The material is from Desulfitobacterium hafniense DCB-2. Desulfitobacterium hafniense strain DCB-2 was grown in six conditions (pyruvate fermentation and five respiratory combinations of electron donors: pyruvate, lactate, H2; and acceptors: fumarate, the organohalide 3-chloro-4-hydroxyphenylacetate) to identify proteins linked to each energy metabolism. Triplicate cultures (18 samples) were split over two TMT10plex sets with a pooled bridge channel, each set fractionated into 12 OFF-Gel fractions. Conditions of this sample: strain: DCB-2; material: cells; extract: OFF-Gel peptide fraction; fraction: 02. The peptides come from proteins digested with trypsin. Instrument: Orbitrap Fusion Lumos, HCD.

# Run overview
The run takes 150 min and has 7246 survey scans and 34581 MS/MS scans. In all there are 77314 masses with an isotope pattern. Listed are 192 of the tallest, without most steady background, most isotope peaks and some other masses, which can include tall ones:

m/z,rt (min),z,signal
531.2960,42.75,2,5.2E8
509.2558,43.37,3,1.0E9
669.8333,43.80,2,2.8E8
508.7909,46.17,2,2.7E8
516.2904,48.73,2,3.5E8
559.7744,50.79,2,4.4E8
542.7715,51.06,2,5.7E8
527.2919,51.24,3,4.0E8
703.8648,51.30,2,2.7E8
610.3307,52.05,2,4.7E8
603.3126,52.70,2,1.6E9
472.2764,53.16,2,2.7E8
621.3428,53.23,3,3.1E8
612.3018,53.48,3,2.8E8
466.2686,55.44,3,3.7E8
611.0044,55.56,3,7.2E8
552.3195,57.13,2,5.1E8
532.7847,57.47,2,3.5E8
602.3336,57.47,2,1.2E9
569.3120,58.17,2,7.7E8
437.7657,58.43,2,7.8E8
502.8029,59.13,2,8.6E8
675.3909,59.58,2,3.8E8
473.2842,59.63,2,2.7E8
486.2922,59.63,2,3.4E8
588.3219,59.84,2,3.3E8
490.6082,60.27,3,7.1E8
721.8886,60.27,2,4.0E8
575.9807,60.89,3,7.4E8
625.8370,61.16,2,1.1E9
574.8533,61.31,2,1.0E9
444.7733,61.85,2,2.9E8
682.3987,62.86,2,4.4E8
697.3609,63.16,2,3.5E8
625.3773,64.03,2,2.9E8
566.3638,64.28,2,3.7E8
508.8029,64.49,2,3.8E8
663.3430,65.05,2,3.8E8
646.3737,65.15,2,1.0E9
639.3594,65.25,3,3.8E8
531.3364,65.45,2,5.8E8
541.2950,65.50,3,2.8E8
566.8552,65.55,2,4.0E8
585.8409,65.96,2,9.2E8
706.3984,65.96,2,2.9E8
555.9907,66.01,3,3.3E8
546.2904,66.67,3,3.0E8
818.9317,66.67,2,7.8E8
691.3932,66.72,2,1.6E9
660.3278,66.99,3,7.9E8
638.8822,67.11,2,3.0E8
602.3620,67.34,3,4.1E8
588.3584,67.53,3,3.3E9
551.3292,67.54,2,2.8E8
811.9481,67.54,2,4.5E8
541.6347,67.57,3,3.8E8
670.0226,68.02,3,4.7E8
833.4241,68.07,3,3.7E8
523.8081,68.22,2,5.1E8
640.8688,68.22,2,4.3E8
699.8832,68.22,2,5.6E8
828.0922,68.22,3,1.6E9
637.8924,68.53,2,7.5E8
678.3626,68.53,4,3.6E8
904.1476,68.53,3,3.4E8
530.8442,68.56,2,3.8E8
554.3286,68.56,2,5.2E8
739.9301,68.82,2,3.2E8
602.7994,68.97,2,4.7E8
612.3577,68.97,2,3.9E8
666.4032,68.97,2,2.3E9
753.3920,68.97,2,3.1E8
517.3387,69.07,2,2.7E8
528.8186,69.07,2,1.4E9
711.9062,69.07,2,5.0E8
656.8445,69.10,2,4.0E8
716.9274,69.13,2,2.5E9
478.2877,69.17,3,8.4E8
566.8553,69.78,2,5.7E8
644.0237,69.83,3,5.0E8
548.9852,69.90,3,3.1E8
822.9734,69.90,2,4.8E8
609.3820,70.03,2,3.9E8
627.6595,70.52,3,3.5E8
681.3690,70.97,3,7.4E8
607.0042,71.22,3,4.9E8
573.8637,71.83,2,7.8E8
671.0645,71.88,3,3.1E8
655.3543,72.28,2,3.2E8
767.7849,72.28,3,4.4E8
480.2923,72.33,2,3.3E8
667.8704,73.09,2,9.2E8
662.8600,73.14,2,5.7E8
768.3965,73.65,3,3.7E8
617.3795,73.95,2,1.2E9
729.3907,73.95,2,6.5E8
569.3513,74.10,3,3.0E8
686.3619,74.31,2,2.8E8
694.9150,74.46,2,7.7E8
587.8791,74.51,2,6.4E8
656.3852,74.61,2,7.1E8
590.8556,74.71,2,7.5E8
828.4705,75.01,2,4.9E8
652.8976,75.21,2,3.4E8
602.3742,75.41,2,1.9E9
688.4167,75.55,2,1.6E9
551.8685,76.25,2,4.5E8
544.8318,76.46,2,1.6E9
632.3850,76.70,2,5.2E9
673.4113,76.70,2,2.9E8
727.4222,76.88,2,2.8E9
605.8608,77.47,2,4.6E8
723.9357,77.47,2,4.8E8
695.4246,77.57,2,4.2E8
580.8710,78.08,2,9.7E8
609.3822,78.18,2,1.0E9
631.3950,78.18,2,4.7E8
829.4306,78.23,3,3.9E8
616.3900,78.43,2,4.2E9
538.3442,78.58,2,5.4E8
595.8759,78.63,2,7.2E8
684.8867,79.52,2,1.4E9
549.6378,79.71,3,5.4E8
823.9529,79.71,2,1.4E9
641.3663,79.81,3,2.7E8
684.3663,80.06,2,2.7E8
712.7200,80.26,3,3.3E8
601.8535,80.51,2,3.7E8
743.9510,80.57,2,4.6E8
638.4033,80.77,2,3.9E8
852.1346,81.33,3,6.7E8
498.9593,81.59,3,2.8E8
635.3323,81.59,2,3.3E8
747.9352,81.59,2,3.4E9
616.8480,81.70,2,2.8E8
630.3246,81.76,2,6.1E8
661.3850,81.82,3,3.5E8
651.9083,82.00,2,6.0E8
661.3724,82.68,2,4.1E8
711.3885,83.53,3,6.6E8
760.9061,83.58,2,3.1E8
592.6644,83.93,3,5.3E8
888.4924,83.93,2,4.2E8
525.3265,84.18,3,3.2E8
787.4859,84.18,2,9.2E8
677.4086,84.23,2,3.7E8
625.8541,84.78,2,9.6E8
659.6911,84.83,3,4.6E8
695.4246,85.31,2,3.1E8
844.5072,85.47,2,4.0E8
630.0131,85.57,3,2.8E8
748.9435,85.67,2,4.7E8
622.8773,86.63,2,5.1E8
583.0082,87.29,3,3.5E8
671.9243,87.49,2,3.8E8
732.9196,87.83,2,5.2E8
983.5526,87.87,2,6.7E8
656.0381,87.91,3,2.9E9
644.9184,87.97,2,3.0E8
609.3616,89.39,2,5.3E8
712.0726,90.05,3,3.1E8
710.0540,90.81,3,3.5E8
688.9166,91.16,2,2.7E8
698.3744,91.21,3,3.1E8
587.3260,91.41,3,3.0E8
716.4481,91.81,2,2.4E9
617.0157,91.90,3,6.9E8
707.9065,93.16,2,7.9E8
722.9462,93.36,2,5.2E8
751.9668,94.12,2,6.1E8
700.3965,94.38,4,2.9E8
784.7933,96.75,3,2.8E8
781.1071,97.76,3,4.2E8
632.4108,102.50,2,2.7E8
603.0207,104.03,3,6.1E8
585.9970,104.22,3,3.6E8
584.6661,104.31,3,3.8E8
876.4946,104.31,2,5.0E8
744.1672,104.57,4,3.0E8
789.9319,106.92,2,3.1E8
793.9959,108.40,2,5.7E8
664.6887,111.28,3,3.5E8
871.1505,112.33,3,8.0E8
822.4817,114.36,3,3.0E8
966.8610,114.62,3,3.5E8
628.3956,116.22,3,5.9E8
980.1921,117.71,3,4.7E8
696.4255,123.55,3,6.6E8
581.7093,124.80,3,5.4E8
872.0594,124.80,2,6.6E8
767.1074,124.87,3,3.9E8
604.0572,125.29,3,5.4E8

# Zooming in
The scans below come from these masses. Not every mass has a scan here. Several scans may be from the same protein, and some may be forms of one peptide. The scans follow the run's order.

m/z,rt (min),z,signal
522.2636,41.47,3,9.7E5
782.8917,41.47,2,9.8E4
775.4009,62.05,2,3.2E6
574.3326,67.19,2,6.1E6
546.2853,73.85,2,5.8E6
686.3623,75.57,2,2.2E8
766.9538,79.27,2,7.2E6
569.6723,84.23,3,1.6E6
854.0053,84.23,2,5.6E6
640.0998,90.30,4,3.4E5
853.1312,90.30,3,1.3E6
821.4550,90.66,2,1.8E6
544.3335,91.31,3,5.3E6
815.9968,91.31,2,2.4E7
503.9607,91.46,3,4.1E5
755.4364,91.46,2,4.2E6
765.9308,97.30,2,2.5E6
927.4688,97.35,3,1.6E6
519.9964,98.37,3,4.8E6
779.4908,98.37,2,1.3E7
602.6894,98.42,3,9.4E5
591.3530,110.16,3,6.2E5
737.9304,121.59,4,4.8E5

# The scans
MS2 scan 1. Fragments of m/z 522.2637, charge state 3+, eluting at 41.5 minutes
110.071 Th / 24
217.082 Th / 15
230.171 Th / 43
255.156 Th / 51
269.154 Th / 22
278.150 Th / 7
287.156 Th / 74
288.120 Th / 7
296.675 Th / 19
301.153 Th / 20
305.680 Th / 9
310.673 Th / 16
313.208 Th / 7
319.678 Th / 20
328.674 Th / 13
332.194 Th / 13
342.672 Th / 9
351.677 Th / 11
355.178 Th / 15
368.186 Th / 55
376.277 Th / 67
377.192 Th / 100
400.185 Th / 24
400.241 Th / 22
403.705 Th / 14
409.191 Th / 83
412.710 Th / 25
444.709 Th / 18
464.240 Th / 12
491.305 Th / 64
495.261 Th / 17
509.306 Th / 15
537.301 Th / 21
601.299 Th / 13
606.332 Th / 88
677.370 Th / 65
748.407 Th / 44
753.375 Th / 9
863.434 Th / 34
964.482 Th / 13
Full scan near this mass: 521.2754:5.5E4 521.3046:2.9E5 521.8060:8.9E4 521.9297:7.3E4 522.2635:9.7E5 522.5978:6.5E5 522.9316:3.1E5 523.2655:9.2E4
Identified fragments:
mz,ion
376.28,y1
491.31,y2
606.33,y3
677.37,y4
748.41,y5
863.43,y6
964.48,y7
464.24,b2
601.30,b3
301.15,b3^2+
351.68,b4^2+
409.19,b5^2+
444.71,b6^2+
400.24,b2-CH4SO
537.30,b3-CH4SO
342.67,b4-H2O^2+
753.38,b5-CH4SO
400.19,b5-H2O^2+
217.08,int TD
288.12,int TDA
110.07,imm H
230.17,intact tag
Possible sequences:
#1 (tmt)-M(ox)SHTDAADDK(tmt), high
Protein: ABC transporter related (Dhaf_0340, B8G1N4)

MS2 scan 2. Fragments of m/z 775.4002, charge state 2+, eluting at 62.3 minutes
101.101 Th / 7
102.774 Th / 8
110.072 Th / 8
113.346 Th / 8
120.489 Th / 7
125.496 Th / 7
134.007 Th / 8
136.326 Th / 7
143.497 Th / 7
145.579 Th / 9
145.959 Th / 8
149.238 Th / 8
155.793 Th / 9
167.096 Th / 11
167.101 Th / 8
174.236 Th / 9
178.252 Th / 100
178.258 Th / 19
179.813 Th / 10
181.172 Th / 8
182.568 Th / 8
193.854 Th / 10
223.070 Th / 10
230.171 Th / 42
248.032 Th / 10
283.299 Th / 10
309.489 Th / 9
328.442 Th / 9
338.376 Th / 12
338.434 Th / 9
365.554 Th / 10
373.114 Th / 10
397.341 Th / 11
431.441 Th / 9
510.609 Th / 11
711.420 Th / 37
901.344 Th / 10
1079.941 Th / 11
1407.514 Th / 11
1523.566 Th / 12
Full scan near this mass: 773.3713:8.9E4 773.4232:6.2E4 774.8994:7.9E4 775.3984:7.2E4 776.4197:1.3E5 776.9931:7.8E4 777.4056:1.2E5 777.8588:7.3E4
Identified fragments: -
Possible sequences: no peptide assigned

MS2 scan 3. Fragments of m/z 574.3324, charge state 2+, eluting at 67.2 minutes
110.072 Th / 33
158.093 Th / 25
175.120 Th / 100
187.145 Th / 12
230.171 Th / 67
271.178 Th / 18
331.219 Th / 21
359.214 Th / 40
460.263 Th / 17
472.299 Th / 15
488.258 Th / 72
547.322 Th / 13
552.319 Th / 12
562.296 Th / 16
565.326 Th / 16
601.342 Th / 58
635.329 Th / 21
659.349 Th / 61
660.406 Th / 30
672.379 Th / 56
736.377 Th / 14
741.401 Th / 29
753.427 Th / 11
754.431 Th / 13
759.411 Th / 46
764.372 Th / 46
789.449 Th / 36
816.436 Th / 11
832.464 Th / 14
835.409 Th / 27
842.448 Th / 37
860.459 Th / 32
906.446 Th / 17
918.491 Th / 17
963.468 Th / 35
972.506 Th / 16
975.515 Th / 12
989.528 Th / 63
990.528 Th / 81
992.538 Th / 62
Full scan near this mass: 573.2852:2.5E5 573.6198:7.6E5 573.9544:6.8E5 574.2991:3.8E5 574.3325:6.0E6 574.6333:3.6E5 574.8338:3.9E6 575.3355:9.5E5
Identified fragments:
mz,ion
175.12,y1
547.32,y5
660.41,y6
789.45,y7
359.21,b1
488.26,b2
601.34,b3
672.38,b4
759.41,b5
860.46,b6
158.09,y1-NH3
271.18,y2-NH3
741.40,b5-H2O
842.45,b6-H2O
331.22,a1
460.26,a2
832.46,a6
565.33,parent-H2O^2+
230.17,intact tag
Possible sequences:
#1 (tmt)-EEIASTLR, high
Protein: Diguanylate cyclase (Dhaf_3290, B8G2F8)

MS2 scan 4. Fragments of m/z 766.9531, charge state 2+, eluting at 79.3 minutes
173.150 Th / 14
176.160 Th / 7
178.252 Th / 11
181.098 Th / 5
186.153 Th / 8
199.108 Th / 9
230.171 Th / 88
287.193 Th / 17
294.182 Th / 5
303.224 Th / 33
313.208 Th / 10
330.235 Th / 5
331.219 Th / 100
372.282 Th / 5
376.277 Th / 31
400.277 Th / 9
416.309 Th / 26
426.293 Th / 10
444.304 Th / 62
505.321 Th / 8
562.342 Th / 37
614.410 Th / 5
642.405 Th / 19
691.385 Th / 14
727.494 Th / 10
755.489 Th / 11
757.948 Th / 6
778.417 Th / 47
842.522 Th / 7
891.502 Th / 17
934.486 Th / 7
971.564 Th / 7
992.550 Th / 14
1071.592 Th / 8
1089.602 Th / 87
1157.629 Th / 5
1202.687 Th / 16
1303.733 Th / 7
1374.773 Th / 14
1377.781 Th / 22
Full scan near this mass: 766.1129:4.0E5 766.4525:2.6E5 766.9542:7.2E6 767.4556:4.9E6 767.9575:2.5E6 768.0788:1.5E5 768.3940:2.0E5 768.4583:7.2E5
Identified fragments:
mz,ion
376.28,y1
505.32,y2
562.34,y3
691.39,y4
778.42,y5
891.50,y6
992.55,y7
1089.60,y8
1202.69,y9
331.22,b1
444.30,b2
642.41,b4
755.49,b5
842.52,b6
971.56,b7
1157.63,b9
1071.59,y8-H2O
426.29,b2-H2O
303.22,a1
416.31,a2
614.41,a4
727.49,a5
757.95,parent-H2O^2+
181.10,int PT-H2O
199.11,int PT
230.17,intact tag
Possible sequences:
#1 (tmt)-TLPTISEGEK(tmt), high
Protein: Sigma54 specific transcriptional regulator, Fis family (Dhaf_0306, B8G0V4)

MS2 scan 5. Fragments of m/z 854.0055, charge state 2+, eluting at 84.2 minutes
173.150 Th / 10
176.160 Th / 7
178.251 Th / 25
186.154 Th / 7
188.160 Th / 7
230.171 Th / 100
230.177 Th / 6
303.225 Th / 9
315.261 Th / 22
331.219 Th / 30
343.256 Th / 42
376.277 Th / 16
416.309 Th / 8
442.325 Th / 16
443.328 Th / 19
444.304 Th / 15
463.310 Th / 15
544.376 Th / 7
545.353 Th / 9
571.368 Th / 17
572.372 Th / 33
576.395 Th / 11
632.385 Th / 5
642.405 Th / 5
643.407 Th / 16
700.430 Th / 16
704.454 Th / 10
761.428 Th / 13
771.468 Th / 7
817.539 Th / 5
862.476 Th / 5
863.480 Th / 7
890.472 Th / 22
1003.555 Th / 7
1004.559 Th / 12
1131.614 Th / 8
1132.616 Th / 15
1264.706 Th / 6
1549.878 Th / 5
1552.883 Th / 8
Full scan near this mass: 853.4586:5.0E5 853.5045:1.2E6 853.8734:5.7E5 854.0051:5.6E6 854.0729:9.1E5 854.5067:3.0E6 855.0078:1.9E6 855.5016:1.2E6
Identified fragments:
mz,ion
376.28,y1
463.31,y2
576.40,y3
704.45,y4
817.54,y5
331.22,b1
444.30,b2
545.35,b3
632.39,b4
761.43,b5
890.47,b6
1003.56,b7
1131.61,b8
303.23,a1
416.31,a2
862.48,a6
230.17,intact tag
Possible sequences:
#1 (tmt)-TITSEEIQLSK(tmt), high
Protein: Sigma54 specific transcriptional regulator, Fis family (Dhaf_0306, B8G0V4)

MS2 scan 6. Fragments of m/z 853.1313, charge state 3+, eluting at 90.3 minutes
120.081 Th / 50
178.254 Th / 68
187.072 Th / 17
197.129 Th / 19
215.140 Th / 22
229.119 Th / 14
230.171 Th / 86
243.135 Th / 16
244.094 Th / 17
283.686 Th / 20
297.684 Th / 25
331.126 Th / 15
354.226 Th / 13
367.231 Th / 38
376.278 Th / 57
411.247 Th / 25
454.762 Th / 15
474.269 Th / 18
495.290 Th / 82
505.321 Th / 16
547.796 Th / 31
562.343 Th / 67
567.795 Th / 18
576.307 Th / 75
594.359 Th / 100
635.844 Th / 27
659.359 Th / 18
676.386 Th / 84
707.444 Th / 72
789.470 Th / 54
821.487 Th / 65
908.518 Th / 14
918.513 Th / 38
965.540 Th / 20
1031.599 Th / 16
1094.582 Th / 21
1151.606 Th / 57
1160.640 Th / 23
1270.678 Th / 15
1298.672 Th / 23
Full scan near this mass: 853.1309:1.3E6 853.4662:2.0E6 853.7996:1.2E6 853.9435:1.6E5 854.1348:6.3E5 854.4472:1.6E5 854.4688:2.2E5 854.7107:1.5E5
Identified fragments:
mz,ion
376.28,y1
505.32,y2
562.34,y3
676.39,y4
789.47,y5
918.51,y6
1031.60,y7
1160.64,y8
367.23,b1
495.29,b2
594.36,b3
297.68,b3^2+
707.44,b4
354.23,b4^2+
821.49,b5
411.25,b5^2+
908.52,b6
454.76,b6^2+
965.54,b7
1094.58,b8
547.80,b8^2+
1151.61,b9
576.31,b9^2+
1298.67,b10
659.36,y4-NH3
474.27,b7-H2O^2+
567.80,b9-NH3^2+
1270.68,a10
187.07,int GE
215.14,int EL-CO
229.12,int VE
243.14,int EL
244.09,int GEG
331.13,int SGEG
120.08,imm F
230.17,intact tag
Possible sequences:
#1 (tmt)-HQVINSGEGFVELEINGEK(tmt), high
Protein: Nuclease SbcCD subunit D (sbcD, B8FW37)

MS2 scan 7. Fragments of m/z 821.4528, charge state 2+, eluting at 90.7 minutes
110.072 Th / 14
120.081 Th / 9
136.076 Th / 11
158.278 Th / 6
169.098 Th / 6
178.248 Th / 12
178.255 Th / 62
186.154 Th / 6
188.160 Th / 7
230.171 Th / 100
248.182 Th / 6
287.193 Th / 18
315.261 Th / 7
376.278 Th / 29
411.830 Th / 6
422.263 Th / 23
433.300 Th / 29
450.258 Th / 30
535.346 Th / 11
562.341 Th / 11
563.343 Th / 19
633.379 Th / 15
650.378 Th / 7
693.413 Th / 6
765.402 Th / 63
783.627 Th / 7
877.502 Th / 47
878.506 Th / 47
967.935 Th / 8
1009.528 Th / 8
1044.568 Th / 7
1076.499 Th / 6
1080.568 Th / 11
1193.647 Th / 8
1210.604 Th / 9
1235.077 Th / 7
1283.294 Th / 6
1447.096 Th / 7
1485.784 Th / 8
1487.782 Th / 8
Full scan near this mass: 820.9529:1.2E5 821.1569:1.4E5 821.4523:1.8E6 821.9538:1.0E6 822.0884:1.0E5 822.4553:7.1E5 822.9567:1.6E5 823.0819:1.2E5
Identified fragments:
mz,ion
376.28,y1
433.30,y2
562.34,y3
633.38,y4
877.50,y6
287.19,b1
450.26,b2
563.34,b3
650.38,b4
765.40,b5
1009.53,b7
1080.57,b8
422.26,a2
535.35,a3
120.08,imm F
136.08,imm Y
230.17,intact tag
878.51,y6 M+1
Possible sequences:
#1 (tmt)-GYISDPFAEGK(tmt), high
Protein: pPIWI-RE three-gene island domain-containing protein (Dhaf_0646, B8FVS5)

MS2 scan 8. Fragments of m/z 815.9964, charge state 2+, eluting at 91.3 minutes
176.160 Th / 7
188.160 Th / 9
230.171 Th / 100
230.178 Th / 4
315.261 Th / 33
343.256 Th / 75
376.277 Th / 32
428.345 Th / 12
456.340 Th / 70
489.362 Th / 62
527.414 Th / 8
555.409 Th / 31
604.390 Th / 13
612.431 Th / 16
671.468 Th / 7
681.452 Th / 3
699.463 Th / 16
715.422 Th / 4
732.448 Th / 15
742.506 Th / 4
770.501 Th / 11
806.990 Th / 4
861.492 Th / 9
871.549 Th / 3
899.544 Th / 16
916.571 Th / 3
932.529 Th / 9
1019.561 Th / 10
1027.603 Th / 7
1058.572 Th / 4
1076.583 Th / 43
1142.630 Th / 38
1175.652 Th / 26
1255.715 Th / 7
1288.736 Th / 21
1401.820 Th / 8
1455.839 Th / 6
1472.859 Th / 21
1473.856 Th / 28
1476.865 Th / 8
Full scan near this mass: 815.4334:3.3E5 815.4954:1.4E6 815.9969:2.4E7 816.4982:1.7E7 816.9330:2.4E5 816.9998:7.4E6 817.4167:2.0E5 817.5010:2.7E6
Identified fragments:
mz,ion
376.28,y1
489.36,y2
604.39,y3
732.45,y4
861.49,y5
932.53,y6
1019.56,y7
1076.58,y8
1175.65,y9
1288.74,y10
343.26,b1
456.34,b2
555.41,b3
612.43,b4
699.46,b5
770.50,b6
899.54,b7
1027.60,b8
1142.63,b9
1255.72,b10
715.42,y4-NH3
1058.57,y8-H2O
681.45,b5-H2O
315.26,a1
428.35,a2
527.41,a3
671.47,a5
742.51,a6
871.55,a7
806.99,parent-H2O^2+
230.17,intact tag
Possible sequences:
#1 (tmt)-LLVGSAEQDLK(tmt), high
Protein: inorganic diphosphatase (Dhaf_1515, B8FP42)

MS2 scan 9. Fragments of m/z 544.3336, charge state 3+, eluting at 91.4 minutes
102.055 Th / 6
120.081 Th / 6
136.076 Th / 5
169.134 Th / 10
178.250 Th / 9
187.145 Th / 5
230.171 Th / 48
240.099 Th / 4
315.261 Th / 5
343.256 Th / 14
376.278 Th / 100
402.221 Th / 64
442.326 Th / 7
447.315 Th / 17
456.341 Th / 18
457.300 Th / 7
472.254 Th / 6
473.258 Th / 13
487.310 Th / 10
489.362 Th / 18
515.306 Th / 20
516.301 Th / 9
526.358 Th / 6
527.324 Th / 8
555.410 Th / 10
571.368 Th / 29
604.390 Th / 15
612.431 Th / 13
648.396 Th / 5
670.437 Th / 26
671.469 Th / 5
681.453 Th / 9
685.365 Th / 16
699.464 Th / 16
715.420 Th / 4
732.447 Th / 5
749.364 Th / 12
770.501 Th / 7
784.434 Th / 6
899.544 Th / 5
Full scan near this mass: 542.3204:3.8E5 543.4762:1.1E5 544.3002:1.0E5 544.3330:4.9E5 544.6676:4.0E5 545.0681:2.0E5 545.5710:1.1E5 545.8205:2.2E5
The same neutral mass as scan 8, in a different charge state and at about the same time. Shared peaks include scan 8's b4, b5, b6, b7, y1, y2, y3 and y4.
Identified fragments:
mz,ion
376.28,y1
489.36,y2
604.39,y3
732.45,y4
343.26,b1
456.34,b2
555.41,b3
612.43,b4
699.46,b5
770.50,b6
899.54,b7
715.42,y4-NH3
681.45,b5-H2O
315.26,a1
671.47,a5
102.06,imm E
230.17,intact tag
Possible sequences:
#1 (tmt)-LLVGSAEQDLK(tmt), high
Protein: inorganic diphosphatase (Dhaf_1515, B8FP42)

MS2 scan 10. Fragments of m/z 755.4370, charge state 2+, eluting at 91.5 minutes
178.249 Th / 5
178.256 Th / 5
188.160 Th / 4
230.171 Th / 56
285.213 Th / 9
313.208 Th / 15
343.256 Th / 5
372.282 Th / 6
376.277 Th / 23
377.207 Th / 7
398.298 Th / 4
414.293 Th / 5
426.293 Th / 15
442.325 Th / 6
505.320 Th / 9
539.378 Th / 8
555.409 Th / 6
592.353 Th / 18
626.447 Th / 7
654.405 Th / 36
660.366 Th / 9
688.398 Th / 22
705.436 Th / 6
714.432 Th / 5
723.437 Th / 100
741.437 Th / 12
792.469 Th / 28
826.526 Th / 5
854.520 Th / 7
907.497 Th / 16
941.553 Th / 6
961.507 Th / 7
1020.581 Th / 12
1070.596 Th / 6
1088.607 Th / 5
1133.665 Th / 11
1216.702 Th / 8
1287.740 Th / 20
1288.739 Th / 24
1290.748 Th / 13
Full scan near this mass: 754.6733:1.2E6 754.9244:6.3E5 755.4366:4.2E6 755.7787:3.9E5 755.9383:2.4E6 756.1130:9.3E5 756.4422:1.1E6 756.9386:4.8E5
Identified fragments:
mz,ion
376.28,y1
505.32,y2
592.35,y3
705.44,y4
792.47,y5
907.50,y6
1020.58,y7
1133.67,y8
377.21,b1
426.29,b2-CH4SO
539.38,b3-CH4SO
654.41,b4-CH4SO
741.44,b5-CH4SO
854.52,b6-CH4SO
941.55,b7-CH4SO
1070.60,b8-CH4SO
723.44,parent-CH4SO^2+
230.17,intact tag
Possible sequences:
#1 (tmt)-M(ox)LLDSLSEK(tmt), high
Protein: Nuclease SbcCD subunit D (sbcD, B8FW37)

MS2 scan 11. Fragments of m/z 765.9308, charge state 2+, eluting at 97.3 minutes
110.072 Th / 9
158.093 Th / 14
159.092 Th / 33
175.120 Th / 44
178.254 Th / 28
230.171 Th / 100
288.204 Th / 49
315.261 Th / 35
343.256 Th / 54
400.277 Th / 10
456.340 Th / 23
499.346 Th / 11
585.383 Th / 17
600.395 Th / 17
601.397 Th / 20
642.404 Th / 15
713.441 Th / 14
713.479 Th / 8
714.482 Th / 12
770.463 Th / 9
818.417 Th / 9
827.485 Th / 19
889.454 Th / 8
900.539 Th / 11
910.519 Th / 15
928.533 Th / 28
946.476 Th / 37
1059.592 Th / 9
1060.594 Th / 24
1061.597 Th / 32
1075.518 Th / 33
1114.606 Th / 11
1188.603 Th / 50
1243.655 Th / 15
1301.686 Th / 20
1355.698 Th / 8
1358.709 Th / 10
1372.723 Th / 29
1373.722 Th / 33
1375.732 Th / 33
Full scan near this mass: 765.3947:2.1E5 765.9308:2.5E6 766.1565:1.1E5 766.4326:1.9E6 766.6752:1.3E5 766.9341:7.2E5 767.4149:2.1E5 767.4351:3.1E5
Identified fragments:
mz,ion
175.12,y1
288.20,y2
818.42,y7
889.45,y8
946.48,y9
1075.52,y10
1188.60,y11
343.26,b1
456.34,b2
585.38,b3
642.40,b4
713.44,b5
770.46,b6
827.49,b7
928.53,b8
1114.61,b9
1243.66,b10
158.09,y1-NH3
910.52,b8-H2O
315.26,a1
900.54,a8
159.09,imm W
230.17,intact tag
Possible sequences:
#1 (tmt)-LLEGAGGTWEIR, high
Protein: Diguanylate cyclase (Dhaf_3290, B8G2F8)

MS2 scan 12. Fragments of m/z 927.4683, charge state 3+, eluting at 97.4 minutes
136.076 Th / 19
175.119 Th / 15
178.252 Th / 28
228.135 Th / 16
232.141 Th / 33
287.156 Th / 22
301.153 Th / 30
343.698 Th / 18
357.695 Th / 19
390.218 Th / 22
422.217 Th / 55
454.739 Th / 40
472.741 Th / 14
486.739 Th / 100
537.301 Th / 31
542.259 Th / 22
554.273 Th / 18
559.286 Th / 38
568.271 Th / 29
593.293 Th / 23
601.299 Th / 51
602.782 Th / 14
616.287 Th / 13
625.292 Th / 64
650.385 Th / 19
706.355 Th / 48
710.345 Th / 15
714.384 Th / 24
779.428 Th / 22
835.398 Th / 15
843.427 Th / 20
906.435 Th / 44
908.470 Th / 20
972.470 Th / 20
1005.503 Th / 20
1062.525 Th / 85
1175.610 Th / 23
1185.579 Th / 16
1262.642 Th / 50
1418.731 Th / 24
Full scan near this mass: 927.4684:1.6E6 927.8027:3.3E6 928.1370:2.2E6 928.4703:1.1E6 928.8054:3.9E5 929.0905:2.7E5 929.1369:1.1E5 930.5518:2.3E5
Identified fragments:
mz,ion
175.12,y1
232.14,y2
559.29,y5
706.36,y6
835.40,y7
906.44,y8
1005.50,y9
1062.53,y10
1175.61,y11
1262.64,y12
1418.73,y14
601.30,b3
301.15,b3^2+
714.38,b4
357.70,b4^2+
843.43,b5
422.22,b5^2+
972.47,b6
486.74,b6^2+
568.27,b7^2+
625.29,b8^2+
710.35,b10^2+
542.26,y5-NH3
537.30,b3-CH4SO
650.39,b4-CH4SO
779.43,b5-CH4SO
908.47,b6-CH4SO
1185.58,b8-CH4SO
616.29,b8-H2O^2+
228.14,int NL
136.08,imm Y
Possible sequences:
#1 (tmt)-SM(ox)HLEEYNLGVSIGVAEFPTEGR, high
Protein: Diguanylate cyclase (Dhaf_3290, B8G2F8)

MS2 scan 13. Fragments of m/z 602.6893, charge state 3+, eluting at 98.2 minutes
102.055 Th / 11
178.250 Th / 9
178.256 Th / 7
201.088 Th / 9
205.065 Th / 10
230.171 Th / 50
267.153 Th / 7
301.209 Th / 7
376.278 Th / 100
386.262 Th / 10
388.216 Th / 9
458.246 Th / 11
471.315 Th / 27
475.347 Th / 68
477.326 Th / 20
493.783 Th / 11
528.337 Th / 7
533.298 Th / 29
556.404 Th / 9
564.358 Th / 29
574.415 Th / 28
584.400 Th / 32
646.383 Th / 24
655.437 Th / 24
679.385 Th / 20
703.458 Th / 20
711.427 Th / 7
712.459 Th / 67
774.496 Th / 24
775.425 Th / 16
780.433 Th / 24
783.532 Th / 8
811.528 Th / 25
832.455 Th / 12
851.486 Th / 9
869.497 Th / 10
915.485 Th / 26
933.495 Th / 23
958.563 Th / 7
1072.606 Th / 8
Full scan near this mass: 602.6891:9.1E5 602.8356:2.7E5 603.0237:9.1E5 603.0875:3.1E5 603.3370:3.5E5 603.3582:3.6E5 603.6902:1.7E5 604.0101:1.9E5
Identified fragments:
mz,ion
376.28,y1
475.35,y2
574.42,y3
703.46,y4
774.50,y5
386.26,b2
533.30,b3
646.38,b4
775.43,b5
832.46,b6
933.50,b7
556.40,y3-H2O
711.43,b5-CH4SO
869.50,b7-CH4SO
915.49,b7-H2O
201.09,int AE
205.07,int GM(ox)
102.06,imm E
230.17,intact tag
Possible sequences:
#1 (tmt)-VGM(ox)LEGTVAEVVK(tmt), high
Protein: pPIWI-RE three-gene island domain-containing protein (Dhaf_0646, B8FVS5)

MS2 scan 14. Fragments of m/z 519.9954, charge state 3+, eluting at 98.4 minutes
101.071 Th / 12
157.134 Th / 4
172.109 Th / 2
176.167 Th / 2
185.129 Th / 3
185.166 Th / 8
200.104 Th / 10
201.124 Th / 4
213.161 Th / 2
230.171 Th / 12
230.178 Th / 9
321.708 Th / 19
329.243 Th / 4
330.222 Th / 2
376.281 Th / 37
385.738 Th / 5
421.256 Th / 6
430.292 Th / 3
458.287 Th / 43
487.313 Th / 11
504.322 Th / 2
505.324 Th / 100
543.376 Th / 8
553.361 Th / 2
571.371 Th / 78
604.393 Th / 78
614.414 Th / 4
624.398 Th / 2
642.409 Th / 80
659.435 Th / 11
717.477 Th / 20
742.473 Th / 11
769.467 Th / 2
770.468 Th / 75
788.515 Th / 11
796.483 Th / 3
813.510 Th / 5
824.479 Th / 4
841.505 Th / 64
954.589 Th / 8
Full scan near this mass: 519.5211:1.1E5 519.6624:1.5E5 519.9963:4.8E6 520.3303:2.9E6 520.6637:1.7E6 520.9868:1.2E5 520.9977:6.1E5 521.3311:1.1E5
Identified fragments:
mz,ion
376.28,y1
505.32,y2
604.39,y3
717.48,y4
788.52,y5
329.24,b1
458.29,b2
571.37,b3
642.41,b4
770.47,b5
841.51,b6
954.59,b7
487.31,y2-H2O
553.36,b3-H2O
624.40,b4-H2O
824.48,b6-NH3
430.29,a2
543.38,a3
614.41,a4
742.47,a5
813.51,a6
157.13,int IA-CO
172.11,int AQ-CO
185.13,int IA
185.17,int LV-CO
200.10,int AQ
213.16,int LV
101.07,imm Q
230.17,intact tag
Possible sequences:
#1 (tmt)-VEIAQALVEK(tmt), high
Protein: Dihydropteroate synthase DHPS (Dhaf_0722, B8FW00)

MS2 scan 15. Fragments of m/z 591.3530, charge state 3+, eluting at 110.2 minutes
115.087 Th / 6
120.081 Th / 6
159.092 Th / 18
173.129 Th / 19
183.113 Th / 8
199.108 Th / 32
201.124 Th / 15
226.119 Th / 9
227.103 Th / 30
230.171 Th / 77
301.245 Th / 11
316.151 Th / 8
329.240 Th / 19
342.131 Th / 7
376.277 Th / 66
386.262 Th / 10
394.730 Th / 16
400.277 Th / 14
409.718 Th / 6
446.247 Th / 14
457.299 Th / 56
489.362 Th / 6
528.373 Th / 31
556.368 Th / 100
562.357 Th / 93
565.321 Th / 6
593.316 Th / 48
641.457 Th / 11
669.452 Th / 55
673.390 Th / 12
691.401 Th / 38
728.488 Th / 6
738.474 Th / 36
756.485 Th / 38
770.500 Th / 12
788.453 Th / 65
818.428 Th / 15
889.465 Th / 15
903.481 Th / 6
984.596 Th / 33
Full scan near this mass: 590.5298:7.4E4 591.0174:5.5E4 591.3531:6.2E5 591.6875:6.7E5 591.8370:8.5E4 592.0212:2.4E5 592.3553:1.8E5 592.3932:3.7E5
Identified fragments:
mz,ion
376.28,y1
562.36,y2
691.40,y3
788.45,y4
394.73,y4^2+
903.48,y5
329.24,b1
400.28,b2
457.30,b3
556.37,b4
669.45,b5
756.49,b6
984.60,b8
673.39,y3-H2O
738.47,b6-H2O
301.25,a1
528.37,a4
641.46,a5
728.49,a6
173.13,int LS-CO
183.11,int LS-H2O
199.11,int PE-CO
201.12,int LS
227.10,int PE
316.15,int SLD
342.13,int DPE
159.09,imm W
230.17,intact tag
Possible sequences:
#1 (tmt)-VAGVLSLDPEWK(tmt), high
Protein: pPIWI-RE three-gene island domain-containing protein (Dhaf_0646, B8FVS5)

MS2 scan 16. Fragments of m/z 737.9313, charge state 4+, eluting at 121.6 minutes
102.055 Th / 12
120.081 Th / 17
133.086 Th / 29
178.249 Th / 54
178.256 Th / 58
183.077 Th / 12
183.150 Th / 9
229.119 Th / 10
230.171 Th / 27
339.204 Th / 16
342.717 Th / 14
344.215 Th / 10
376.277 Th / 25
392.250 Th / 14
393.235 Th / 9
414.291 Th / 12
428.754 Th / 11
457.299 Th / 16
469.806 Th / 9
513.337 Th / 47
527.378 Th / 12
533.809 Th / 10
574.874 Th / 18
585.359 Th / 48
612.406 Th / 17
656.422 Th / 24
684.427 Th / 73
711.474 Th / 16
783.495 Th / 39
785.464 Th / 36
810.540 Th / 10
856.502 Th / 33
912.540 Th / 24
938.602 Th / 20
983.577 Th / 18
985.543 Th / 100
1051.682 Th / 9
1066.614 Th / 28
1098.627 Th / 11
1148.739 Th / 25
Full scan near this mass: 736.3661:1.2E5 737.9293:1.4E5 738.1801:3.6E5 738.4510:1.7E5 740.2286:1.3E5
Identified fragments:
mz,ion
376.28,y1
513.34,y2
612.41,y3
711.47,y4
810.54,y5
938.60,y7
469.81,y7^2+
1051.68,y8
1148.74,y9
574.87,y9^2+
414.29,b2
527.38,b3
656.42,b4
785.46,b5
856.50,b6
985.54,b7
1098.63,b8
983.58,parent^3+
229.12,int EV
339.20,int PIGA
102.06,imm E
120.08,imm F
230.17,intact tag
Possible sequences:
#1 (tmt)-LALEEAEIAFAQGEVPIGAVVVHK(tmt), high
Protein: tRNA-specific adenosine deaminase (tadA, B8FXX4)

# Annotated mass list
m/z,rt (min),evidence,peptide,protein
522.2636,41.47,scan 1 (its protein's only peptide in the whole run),(tmt)-M(ox)SHTDAADDK(tmt),ABC transporter related (B8G1N4) (rests on one peptide)
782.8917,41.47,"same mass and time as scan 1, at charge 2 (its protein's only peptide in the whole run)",(tmt)-M(ox)SHTDAADDK(tmt),ABC transporter related (B8G1N4) (rests on one peptide)
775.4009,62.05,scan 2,unknown,-
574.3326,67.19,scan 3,(tmt)-EEIASTLR,Diguanylate cyclase (B8G2F8)
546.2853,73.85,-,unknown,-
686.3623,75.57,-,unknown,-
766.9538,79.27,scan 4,(tmt)-TLPTISEGEK(tmt),"Sigma54 specific transcriptional regulator, Fis family (B8G0V4)"
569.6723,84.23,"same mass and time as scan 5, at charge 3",(tmt)-TITSEEIQLSK(tmt),"Sigma54 specific transcriptional regulator, Fis family (B8G0V4)"
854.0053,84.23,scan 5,(tmt)-TITSEEIQLSK(tmt),"Sigma54 specific transcriptional regulator, Fis family (B8G0V4)"
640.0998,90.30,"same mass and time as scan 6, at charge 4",(tmt)-HQVINSGEGFVELEINGEK(tmt),sbcD
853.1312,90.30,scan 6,(tmt)-HQVINSGEGFVELEINGEK(tmt),sbcD
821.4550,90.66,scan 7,(tmt)-GYISDPFAEGK(tmt),pPIWI-RE three-gene island domain-containing protein (B8FVS5)
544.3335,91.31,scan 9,(tmt)-LLVGSAEQDLK(tmt),inorganic diphosphatase (B8FP42)
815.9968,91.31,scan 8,(tmt)-LLVGSAEQDLK(tmt),inorganic diphosphatase (B8FP42)
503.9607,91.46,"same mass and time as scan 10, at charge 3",(tmt)-M(ox)LLDSLSEK(tmt),sbcD
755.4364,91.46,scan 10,(tmt)-M(ox)LLDSLSEK(tmt),sbcD
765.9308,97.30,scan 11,(tmt)-LLEGAGGTWEIR,Diguanylate cyclase (B8G2F8)
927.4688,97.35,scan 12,(tmt)-SM(ox)HLEEYNLGVSIGVAEFPTEGR,Diguanylate cyclase (B8G2F8)
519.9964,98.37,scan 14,(tmt)-VEIAQALVEK(tmt),Dihydropteroate synthase DHPS (B8FW00)
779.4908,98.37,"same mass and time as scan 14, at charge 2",(tmt)-VEIAQALVEK(tmt),Dihydropteroate synthase DHPS (B8FW00)
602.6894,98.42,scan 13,(tmt)-VGM(ox)LEGTVAEVVK(tmt),pPIWI-RE three-gene island domain-containing protein (B8FVS5)
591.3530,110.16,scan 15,(tmt)-VAGVLSLDPEWK(tmt),pPIWI-RE three-gene island domain-containing protein (B8FVS5)
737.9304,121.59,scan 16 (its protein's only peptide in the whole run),(tmt)-LALEEAEIAFAQGEVPIGAVVVHK(tmt),tadA (rests on one peptide)

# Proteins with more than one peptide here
- Scans 3, 11 and 12: 3 peptides of Diguanylate cyclase (Dhaf_3290, B8G2F8). These scans cover residues 202-213, 338-345 and 424-446 of its 473 residues.
- Scans 4 and 5: 2 peptides of Sigma54 specific transcriptional regulator, Fis family (Dhaf_0306, B8G0V4). These scans cover residues 53-62 and 285-295 of its 657 residues.
- Scans 6 and 10: 2 peptides of Nuclease SbcCD subunit D (sbcD, B8FW37). These scans cover residues 121-139 and 177-185 of its 409 residues.
- Scans 7, 13 and 15: 3 peptides of pPIWI-RE three-gene island domain-containing protein (Dhaf_0646, B8FVS5). These scans cover residues 268-280, 541-551 and 798-809 of its 1025 residues.